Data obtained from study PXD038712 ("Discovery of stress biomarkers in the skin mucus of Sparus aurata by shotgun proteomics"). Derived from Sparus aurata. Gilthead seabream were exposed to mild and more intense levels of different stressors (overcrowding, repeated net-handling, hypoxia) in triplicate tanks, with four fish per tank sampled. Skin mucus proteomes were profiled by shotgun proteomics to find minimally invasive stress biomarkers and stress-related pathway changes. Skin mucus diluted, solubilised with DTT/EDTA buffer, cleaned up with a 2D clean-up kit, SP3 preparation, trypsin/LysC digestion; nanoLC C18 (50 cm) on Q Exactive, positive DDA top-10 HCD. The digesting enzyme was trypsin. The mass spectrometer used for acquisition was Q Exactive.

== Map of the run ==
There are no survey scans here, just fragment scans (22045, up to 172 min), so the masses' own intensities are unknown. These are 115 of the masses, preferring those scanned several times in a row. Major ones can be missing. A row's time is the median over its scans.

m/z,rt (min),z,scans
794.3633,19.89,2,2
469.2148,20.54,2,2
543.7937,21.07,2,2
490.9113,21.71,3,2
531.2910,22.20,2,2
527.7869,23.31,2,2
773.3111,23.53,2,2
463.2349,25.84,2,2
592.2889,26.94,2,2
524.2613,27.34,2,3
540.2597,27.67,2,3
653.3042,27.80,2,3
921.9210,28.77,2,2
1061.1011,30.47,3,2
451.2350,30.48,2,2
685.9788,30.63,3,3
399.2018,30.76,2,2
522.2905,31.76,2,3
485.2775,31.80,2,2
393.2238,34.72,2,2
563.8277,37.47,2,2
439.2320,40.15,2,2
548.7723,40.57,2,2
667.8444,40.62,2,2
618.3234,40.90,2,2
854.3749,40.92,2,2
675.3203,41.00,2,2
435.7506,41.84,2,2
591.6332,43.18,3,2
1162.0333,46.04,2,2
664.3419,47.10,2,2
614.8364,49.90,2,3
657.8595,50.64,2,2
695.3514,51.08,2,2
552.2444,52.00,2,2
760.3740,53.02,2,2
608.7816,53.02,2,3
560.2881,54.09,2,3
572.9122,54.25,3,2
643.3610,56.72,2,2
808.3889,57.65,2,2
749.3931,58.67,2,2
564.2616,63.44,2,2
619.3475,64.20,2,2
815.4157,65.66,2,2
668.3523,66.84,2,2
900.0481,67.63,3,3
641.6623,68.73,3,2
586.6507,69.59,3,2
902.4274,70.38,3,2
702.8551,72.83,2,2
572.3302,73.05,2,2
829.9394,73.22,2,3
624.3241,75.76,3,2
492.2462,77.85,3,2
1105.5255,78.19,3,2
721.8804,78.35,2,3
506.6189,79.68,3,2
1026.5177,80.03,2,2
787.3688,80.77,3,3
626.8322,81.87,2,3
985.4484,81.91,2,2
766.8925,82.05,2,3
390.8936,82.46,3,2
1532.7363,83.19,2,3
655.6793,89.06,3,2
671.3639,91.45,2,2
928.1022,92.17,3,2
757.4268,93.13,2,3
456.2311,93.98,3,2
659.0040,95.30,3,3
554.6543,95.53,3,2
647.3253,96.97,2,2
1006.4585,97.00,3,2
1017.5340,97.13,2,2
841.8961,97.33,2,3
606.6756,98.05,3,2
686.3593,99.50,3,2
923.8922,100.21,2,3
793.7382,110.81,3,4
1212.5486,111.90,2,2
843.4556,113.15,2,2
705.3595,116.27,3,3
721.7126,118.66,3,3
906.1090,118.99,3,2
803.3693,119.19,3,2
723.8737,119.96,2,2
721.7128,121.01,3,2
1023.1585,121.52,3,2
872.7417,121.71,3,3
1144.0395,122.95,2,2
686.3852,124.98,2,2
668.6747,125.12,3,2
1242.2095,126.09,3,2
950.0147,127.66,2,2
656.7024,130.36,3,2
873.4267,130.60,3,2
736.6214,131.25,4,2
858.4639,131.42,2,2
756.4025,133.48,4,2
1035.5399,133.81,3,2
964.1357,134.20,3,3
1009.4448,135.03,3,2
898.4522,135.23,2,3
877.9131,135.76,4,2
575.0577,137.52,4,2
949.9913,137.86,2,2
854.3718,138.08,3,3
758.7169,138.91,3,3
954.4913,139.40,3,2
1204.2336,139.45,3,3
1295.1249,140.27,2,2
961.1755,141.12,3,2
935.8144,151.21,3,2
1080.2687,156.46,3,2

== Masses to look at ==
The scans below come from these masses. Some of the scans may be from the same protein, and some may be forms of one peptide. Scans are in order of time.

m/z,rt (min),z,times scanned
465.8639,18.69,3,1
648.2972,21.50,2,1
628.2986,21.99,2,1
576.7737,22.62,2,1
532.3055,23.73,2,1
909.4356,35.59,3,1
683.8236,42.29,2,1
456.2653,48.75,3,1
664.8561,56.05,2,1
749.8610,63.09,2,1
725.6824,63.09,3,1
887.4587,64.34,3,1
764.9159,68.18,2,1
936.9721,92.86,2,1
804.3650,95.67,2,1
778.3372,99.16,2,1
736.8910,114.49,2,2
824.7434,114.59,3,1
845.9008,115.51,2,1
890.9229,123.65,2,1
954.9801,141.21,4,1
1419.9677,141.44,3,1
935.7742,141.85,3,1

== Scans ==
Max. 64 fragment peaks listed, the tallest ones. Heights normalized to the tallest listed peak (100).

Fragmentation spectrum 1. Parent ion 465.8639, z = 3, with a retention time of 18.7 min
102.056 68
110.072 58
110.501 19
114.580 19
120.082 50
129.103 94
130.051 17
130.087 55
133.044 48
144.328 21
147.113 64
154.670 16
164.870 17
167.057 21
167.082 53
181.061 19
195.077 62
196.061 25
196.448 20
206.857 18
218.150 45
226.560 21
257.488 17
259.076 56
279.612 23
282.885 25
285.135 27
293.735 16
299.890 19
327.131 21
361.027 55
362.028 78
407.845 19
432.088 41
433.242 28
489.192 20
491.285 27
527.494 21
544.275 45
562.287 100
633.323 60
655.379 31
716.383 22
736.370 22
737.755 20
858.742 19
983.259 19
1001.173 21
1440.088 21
Best match: FHM[+15.9949]GNC[+57.0215]AENTAK [secure]
Source protein: acetyl-CoA C-acetyltransferase (ACAT1, A0A671W2S9)
Fragment assignments:
y5 562.287
y1-H2O 129.103
immonium E 102.056
y1 147.113
y6 633.323
immonium H 110.072
y1-NH3 130.087
immonium F 120.082
immonium C(cam) 133.044
y2 218.150
y5-H2O 544.275
y4 433.242
b2 285.135
b4 489.192

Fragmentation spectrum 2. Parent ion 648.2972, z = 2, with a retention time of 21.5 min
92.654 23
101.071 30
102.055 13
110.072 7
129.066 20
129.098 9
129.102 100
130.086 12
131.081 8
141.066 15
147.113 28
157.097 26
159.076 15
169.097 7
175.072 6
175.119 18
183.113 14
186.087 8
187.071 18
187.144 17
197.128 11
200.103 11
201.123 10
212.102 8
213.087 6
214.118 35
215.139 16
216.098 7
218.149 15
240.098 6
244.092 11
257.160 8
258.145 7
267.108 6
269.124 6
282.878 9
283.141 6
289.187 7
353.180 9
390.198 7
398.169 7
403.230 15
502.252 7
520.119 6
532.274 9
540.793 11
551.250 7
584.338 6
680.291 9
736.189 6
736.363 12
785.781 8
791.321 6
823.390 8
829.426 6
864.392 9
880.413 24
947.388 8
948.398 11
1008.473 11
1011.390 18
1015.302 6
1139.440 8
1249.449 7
Best match: GTEGAGSGFEGGAAK [secure]
Source protein: Bridge-like lipid transfer protein family member 3B (BLTP3B, A0A671VSM0)
Fragment assignments:
y1-H2O 129.102
y1 147.113
y10 880.413
y2 218.149
b2-H2O 141.066
y5 403.230
b2 159.076
immonium E 102.055
y8 736.363
y1-NH3 130.086
internal EGG 244.092
internal GAA 200.103
y12 1008.473
y2-NH3 201.123
y6 532.274
a2 131.081
internal GAG 186.087
y9 823.390
y3 289.187
internal AGS 216.098
b5-H2O 398.169

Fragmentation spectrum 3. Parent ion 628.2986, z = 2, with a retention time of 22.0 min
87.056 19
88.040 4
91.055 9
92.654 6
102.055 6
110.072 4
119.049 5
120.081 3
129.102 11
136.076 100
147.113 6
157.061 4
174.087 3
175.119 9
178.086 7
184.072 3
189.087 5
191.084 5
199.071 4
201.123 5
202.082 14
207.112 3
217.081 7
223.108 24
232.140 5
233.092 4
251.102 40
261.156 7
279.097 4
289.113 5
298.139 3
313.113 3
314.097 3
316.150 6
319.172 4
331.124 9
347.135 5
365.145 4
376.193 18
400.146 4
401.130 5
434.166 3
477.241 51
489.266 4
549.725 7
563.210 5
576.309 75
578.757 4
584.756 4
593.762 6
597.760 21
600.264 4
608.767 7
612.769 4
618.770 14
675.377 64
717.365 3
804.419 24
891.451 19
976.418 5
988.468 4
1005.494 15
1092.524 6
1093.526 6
Best match: YSNSEVVTGSGR [secure]
Source protein: Cytoplasmic FMR1-interacting protein (CYFIP1, A0A671VVB8)
Fragment assignments:
immonium Y 136.076
y6 576.309
y7 675.377
y5 477.241
b2 251.102
a2 223.108
y8 804.419
y9 891.451
immonium N 87.056
y4 376.193
y10 1005.494
internal SN 202.082
y1 175.119
internal NSE 331.124
internal SE 217.081
y11 isotope 1093.526
internal SEV 316.150
immonium E 102.055
y11 1092.524
b3-H2O 347.135
b5-H2O 563.210
internal SE-CO 189.087
y2 232.140
internal VT 201.123
internal SNS 289.113
b3 365.145
y10-NH3 988.468
internal SE-H2O 199.071
b2-H2O 233.092
y3 319.172
internal SN-H2O 184.072
b4-H2O 434.166
internal SN-CO 174.087
internal NSE-H2O 313.113
internal SEV-H2O 298.139

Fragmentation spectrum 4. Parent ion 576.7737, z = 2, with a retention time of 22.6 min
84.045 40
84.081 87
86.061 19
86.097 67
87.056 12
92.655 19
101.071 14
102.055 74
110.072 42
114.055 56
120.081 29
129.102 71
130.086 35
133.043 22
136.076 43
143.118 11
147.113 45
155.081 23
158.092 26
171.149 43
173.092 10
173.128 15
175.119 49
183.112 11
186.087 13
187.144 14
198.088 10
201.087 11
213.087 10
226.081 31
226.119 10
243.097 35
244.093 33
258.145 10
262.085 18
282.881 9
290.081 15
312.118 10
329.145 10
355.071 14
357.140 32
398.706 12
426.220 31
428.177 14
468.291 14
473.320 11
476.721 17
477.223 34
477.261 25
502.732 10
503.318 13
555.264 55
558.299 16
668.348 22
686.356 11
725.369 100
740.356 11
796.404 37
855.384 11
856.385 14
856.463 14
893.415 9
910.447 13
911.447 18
Best match: [+42.0106]-AENAGLENHR [secure]
Source protein: Importin subunit alpha (KPNA3, A0A671VGR3)
Fragment assignments:
y6 725.369
immonium E 102.055
immonium L/I 86.097
b1 114.055
y4 555.264
y1 175.119
immonium H 110.072
immonium E-H2O 84.045
y7 796.404
b2 243.097
b3 357.140
y3 426.220
y1-NH3 158.092
y5 668.348
a1 86.061
b4 428.177
y8 910.447
y7^2+ 398.706
immonium N 87.056
a3 329.145
y8-NH3 893.415

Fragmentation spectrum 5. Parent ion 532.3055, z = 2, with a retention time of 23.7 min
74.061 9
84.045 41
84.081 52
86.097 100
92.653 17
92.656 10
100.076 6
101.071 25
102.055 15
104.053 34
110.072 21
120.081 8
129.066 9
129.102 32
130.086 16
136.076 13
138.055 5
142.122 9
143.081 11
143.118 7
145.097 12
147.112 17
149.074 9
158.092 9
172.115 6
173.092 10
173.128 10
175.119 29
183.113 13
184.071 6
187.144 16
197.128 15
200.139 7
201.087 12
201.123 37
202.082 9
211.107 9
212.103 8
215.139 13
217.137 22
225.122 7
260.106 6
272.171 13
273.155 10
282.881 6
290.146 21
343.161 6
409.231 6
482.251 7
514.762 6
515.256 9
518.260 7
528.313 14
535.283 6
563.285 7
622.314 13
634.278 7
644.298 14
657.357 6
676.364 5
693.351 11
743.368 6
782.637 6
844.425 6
Best match: no peptide assigned

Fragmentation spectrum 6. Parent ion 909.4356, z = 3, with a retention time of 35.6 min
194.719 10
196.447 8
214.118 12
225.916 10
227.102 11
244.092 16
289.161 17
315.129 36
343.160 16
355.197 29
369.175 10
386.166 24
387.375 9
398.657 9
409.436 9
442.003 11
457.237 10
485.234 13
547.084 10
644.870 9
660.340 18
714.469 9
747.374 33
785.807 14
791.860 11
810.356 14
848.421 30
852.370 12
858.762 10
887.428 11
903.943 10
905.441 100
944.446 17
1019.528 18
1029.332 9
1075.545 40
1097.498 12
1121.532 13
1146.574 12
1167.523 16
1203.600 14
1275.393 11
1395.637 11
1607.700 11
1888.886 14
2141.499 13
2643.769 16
Best match: VNEAAPEKPQDDTGAGAGLGTSSANVNR [probable]
Source protein: Ubiquitin protein ligase E3 component n-recognin 4 (UBR4, A0A671TLH6)
Fragment assignments:
y9 905.441
y11 1075.545
internal NEA 315.129
y7 747.374
y8 848.421
internal PEK 355.197
internal NEAA 386.166
y6 660.340
y20^2+ 944.446
y2 289.161
internal NE 244.092
b3 343.160
y13 1203.600
y23^2+ 1121.532
b5 485.234
b2 214.118
y12 1146.574
b13 1395.637
internal PE 227.102
y9-H2O 887.428
internal EAAP 369.175
a5 457.237

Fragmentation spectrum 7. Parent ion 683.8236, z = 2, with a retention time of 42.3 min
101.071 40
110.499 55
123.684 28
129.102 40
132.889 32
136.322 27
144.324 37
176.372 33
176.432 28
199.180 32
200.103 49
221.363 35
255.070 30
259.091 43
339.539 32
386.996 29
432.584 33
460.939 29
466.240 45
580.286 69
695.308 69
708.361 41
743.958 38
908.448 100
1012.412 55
Best match: LIQGEMDQYNR [probable]
Source protein: E3 UFM1-protein ligase 1 (UFL1, A0A671U920)
Fragment assignments:
y5 695.308
y4 580.286
y8 1012.412
immonium Q 101.071
a2 199.180

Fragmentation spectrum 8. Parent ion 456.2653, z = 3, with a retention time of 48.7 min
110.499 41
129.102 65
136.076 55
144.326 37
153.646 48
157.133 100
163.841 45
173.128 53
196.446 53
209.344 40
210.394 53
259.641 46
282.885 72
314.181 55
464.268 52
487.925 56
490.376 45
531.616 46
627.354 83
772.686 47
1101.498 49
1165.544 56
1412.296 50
Best match: LM[+15.9949]VAPVIPQVQR [uncertain]; or IQLKDHIDRTK [outside chance]
More than one sequence is compatible with the scan.
Source protein: Cyclic AMP-dependent transcription factor ATF-4 (atf4b, A0A671WIQ1), if the peptide is right
Fragment assignments for the first candidate:
b6 627.354
y5^2+ 314.181

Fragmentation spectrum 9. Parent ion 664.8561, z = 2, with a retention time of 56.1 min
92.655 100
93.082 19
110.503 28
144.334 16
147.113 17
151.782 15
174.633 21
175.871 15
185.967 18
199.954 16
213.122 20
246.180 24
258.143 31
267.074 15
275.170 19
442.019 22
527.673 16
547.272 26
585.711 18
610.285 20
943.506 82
Best match: SGLQPVTVADDVK [probable]
Source protein: Regulator of chromosome condensation 2 (RCC2, A0A671VEK8)
Fragment assignments:
y9 943.506
b3 258.143
y5 547.272
y2 246.180
y1 147.113

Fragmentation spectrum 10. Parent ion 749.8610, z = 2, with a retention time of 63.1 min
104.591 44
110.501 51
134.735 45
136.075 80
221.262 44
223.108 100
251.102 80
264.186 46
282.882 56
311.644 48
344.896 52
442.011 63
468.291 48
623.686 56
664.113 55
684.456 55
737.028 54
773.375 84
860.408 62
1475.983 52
Best match: SYLAGFSPSQADQK [uncertain]
Source protein: Cysteine--tRNA ligase, cytoplasmic (CARS1, A0A671X7Q2), if the peptide is right
Fragment assignments:
a2 223.108
y7 773.375
b2 251.102
immonium Y 136.075
y8 860.408

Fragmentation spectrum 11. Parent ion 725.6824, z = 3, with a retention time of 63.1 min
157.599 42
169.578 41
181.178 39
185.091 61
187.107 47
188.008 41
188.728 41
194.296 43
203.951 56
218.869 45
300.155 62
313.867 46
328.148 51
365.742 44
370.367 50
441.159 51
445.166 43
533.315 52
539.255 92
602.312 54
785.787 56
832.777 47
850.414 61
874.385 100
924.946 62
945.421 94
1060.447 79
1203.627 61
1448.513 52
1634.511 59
Best match: [+42.0106]-ADVASLDEEPKQEESTASVK [uncertain]
Source protein: Myelin expression factor 2 (MYEF2, A0A671XXY5), if the peptide is right
Fragment assignments:
a3 300.155
y11 1203.627
y8 850.414
y11^2+ 602.312
b3 328.148

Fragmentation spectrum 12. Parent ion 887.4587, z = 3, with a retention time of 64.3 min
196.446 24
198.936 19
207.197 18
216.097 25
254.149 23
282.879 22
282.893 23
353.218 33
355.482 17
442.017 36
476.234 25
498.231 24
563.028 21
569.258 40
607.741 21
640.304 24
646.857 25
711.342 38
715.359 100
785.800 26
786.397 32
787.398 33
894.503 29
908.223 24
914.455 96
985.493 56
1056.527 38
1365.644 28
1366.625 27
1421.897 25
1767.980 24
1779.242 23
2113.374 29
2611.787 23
Best match: LASVPAGGAVAAPSAAGGGAAAAGAAPAAAEEK [uncertain]
Source protein: Large ribosomal subunit protein P2 (RPLP2, A0A671YV01), if the peptide is right
Fragment assignments:
y7 715.359
y10 914.455
y11 985.493
internal PAAAEE 569.258
y12 1056.527
b4-H2O 353.218
y8 786.397
b11 894.503
y4 476.234
b3-H2O 254.149

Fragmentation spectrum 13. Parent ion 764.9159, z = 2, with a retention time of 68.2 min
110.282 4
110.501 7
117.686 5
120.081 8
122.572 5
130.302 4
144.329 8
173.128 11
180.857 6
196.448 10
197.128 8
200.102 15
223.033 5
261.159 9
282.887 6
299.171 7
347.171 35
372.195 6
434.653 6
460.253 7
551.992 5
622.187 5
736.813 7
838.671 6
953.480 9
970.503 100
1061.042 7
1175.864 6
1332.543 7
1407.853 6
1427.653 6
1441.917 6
Best match: AQFLVPVTAQGQNR [probable]
Source protein: SUMO-activating enzyme subunit 1 (SAE1, A0A671WGM5)
Fragment assignments:
y9 970.503
b3 347.171
b2 200.102
internal FL 261.159
y9-NH3 953.480
immonium F 120.081
internal VP 197.128
b4 460.253

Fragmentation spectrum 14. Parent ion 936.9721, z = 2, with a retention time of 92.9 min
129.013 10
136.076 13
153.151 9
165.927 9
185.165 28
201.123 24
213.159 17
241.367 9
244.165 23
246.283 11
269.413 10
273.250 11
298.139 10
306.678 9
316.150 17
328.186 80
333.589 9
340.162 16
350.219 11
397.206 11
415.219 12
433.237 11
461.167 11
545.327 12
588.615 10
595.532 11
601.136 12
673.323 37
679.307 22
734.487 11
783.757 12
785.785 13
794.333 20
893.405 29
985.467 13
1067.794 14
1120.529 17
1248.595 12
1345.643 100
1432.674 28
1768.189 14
Best match: LVDLSPQNLVDC[+57.0215]SSTPK [secure]
Source protein: Cathepsin S (CTSS, A0A671VI60)
Fragment assignments:
y12 1345.643
b3 328.186
y12^2+ 673.323
y8 893.405
y13 1432.674
a2 185.165
internal LS 201.123
y2 244.165
y6 679.307
y7 794.333
b2 213.159
internal DLS 316.150
y10 1120.529
internal PQN 340.162
y4-NH3 415.219
y11 1248.595
internal DLS-H2O 298.139

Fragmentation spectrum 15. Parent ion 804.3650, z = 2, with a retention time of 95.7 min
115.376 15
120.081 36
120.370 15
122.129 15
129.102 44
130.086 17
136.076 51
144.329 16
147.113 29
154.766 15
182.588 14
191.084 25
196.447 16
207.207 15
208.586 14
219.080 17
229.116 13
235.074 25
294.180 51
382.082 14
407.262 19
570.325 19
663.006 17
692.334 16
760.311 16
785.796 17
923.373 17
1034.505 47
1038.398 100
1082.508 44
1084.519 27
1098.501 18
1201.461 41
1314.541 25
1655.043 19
Best match: [+42.0106]-TSREDEYDYLFK [secure]
Source protein: small monomeric GTPase (rab11al, A0A671W8A2)
Fragment assignments:
b8 1038.398
y2 294.180
immonium Y 136.076
y1-H2O 129.102
b9 1201.461
immonium F 120.081
y1 147.113
b10 1314.541
y3 407.262
y4 570.325
b7 923.373
y1-NH3 130.086
b6 760.311

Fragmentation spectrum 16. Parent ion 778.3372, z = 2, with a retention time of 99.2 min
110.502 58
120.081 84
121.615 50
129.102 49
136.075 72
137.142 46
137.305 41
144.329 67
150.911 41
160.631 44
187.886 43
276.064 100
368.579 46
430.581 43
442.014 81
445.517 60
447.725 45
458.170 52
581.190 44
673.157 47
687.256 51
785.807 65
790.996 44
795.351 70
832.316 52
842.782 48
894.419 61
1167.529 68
Best match: DC[+57.0215]ISWVGEEGEFK [probable]
Source protein: GA-binding protein alpha chain (GABPA, A0A671W0L3)
Fragment assignments:
b2 276.064
immonium F 120.081
y7 795.351
y10 1167.529
y8 894.419
b4-H2O 458.170
y1-H2O 129.102

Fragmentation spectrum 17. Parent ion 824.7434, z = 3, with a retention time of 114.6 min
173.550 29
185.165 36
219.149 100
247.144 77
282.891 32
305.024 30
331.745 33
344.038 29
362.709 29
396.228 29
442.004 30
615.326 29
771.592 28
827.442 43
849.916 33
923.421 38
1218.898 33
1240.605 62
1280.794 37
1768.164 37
Best match: VFVLDEADVMIATQGHQDQSIR [uncertain]
Source protein: RNA helicase (DDX19B, A0A671WUJ4), if the peptide is right
Fragment assignments:
a2 219.149
b2 247.144
y11 1240.605
y8-NH3 923.421
y15^2+ 849.916

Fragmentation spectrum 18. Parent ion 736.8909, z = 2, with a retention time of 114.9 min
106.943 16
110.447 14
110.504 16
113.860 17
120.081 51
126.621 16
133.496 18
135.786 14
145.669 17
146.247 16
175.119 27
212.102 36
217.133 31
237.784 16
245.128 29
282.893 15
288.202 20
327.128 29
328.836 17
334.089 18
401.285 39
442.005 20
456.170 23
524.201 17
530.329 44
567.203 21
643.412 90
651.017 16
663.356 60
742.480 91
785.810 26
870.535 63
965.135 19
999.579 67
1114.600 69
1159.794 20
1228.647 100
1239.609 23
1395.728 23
Best match: unassigned

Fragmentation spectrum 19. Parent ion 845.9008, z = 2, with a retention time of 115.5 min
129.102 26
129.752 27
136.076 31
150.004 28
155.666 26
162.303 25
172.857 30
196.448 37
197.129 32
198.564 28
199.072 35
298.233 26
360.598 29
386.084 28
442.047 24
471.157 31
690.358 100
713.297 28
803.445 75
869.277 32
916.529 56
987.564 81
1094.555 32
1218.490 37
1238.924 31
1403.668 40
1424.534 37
Best match: ESADGDEALLGMDLVR [probable]
Source protein: Secernin 3 (SCRN3, A0A671YHA2)
Fragment assignments:
y6 690.358
y9 987.564
y7 803.445
y8 916.529
y13 1403.668
b2-H2O 199.072

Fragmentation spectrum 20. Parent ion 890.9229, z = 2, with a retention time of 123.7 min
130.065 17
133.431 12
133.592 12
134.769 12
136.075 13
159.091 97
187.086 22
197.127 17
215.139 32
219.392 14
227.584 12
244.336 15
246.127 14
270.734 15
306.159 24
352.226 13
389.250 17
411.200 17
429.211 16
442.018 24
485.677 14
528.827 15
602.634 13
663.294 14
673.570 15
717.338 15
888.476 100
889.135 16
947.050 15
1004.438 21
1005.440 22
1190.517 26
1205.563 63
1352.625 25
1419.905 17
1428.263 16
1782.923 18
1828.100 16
Best match: ELWFSDDPSVTDTLR [probable]
Source protein: Apoptosis-inducing factor 1, mitochondrial (AIFM1, A0A671W916)
Fragment assignments:
y8 888.476
immonium W 159.091
y11 1205.563
a2 215.139
y12 1352.625
y3 389.250
b3-H2O 411.200
b3 429.211

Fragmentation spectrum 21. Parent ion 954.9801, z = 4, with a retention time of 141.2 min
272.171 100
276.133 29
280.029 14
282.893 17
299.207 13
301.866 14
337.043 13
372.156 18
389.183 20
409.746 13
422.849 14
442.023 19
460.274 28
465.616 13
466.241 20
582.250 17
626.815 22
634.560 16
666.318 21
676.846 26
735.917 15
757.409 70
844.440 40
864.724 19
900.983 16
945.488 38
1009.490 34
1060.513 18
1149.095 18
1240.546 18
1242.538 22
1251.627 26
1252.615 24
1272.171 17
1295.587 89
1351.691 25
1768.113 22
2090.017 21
Best match: ILSHEGGVTDIEVLQAALLHDTVEDTDTSPAELEAK [uncertain]
Source protein: Guanosine-3',5'-bis(diphosphate) 3'-pyrophosphohydrolase MESH1 (HDDC3, A0A671U510), if the peptide is right
Fragment assignments:
y7 757.409
y8 844.440
y9 945.488
b10 1009.490
y4 460.274
b12 1251.627
y10 1060.513

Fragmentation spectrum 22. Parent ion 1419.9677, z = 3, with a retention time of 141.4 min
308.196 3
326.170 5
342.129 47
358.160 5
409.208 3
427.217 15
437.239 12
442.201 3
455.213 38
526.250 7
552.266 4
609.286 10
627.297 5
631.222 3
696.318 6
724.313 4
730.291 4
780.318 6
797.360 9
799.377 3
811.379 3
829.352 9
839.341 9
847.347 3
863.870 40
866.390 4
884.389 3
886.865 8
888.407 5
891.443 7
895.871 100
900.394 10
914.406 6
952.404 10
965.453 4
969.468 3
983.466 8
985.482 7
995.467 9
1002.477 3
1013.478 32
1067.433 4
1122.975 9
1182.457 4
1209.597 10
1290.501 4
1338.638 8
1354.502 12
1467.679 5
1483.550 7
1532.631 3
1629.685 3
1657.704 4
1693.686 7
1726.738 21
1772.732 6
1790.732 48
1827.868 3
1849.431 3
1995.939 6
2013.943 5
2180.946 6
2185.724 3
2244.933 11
Best match: LGLGIDDDDVPVEEATSTSVPDEIPPLEGDDDASRM[+15.9949]EEVD [probable]
Source protein: Heat shock protein 90, alpha (cytosolic), class B member 1 (HSP90AB1, A0A671UEE4)
Fragment assignments:
y16^2+ 895.871
y16 1790.732
internal PDE 342.129
y16-CH4SO^2+ 863.870
internal PVEE 455.213
b10 1013.478
y16-CH4SO 1726.738
y12 1354.502
internal EIPP 437.239
y20 2244.933
y8 952.404
internal PPLEGD 609.286
b12 1209.597
b10-H2O 995.467
y20^2+ 1122.975
y16-H2O^2+ 886.865
b13 1338.638
y15 1693.686
internal PVEEA 526.250
y13 1483.550
a10 985.482
y16-H2O 1772.732
b9 914.406
y20-CH4SO 2180.946
b20-H2O 1995.939
y8-CH4SO 888.407
internal PVE 326.170
b20 2013.943
internal VEE 358.160
internal PVEEAT 627.297
b14 1467.679
y10 1182.457
y12-CH4SO 1290.501
y9 1067.433
internal PDEIP 552.266
y15^2+ 847.347
y15-CH4SO 1629.685
y14-CH4SO 1532.631
b8 799.377
internal IPP 308.196

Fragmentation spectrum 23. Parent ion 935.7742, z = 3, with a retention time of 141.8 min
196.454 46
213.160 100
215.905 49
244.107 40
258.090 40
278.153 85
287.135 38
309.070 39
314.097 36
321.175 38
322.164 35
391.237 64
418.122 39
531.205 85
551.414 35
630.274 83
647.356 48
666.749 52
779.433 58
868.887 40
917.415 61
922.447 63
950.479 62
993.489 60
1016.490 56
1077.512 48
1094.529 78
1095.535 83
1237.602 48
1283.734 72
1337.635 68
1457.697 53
Best match: LVSSPC[+57.0215]C[+57.0215]IVTSTYGWTANMER[+0.9840]IMK [probable]
Source protein: Heat shock protein 90, alpha (cytosolic), class B member 1 (HSP90AB1, A0A671UEE4)
Fragment assignments:
b2 213.160
y2 278.153
internal PC[+57.0215]C[+57.0215]I 531.205
y9 isotope 1095.535
internal PC[+57.0215]C[+57.0215]IV 630.274
y9 1094.529
y11 1337.635
y3 391.237
y7 922.447
b8 917.415
y8 993.489
b9 1016.490
y9-NH3 1077.512
internal PC[+57.0215]C[+57.0215] 418.122
internal TAN 287.135

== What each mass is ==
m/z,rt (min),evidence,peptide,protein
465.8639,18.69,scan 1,FHM[+15.9949]GNC[+57.0215]AENTAK,ACAT1
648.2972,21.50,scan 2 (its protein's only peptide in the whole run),GTEGAGSGFEGGAAK,BLTP3B (rests on one peptide)
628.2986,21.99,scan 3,YSNSEVVTGSGR,CYFIP1
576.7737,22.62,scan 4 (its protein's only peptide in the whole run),[+42.0106]-AENAGLENHR,KPNA3 (rests on one peptide)
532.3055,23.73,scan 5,unknown,-
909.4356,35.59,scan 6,VNEAAPEKPQDDTGAGAGLGTSSANVNR,UBR4
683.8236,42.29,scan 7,LIQGEMDQYNR,UFL1
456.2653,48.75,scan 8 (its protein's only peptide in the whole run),LM[+15.9949]VAPVIPQVQR (uncertain),"atf4b, if the peptide is right (rests on one peptide)"
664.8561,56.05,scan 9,SGLQPVTVADDVK,RCC2
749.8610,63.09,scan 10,SYLAGFSPSQADQK (uncertain),"CARS1, if the peptide is right"
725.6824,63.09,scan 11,[+42.0106]-ADVASLDEEPKQEESTASVK (uncertain),"MYEF2, if the peptide is right"
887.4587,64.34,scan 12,LASVPAGGAVAAPSAAGGGAAAAGAAPAAAEEK (uncertain),"RPLP2, if the peptide is right"
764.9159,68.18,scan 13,AQFLVPVTAQGQNR,SAE1
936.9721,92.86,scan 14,LVDLSPQNLVDC[+57.0215]SSTPK,CTSS
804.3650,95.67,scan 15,[+42.0106]-TSREDEYDYLFK,rab11al
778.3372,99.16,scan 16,DC[+57.0215]ISWVGEEGEFK,GABPA
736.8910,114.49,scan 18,unknown,-
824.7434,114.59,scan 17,VFVLDEADVMIATQGHQDQSIR (uncertain),"DDX19B, if the peptide is right"
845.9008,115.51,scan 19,ESADGDEALLGMDLVR,SCRN3
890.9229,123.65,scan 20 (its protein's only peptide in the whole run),ELWFSDDPSVTDTLR,AIFM1 (rests on one peptide)
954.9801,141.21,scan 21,ILSHEGGVTDIEVLQAALLHDTVEDTDTSPAELEAK (uncertain),"HDDC3, if the peptide is right"
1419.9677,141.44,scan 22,LGLGIDDDDVPVEEATSTSVPDEIPPLEGDDDASRM[+15.9949]EEVD,HSP90AB1
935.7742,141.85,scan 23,LVSSPC[+57.0215]C[+57.0215]IVTSTYGWTANMER[+0.9840]IMK,HSP90AB1

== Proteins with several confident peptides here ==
- Scans 22 and 23: 2 peptides of Heat shock protein 90, alpha (cytosolic), class B member 1 (HSP90AB1, A0A671UEE4). These scans cover residues 641-664 and 743-782 of its 782 residues.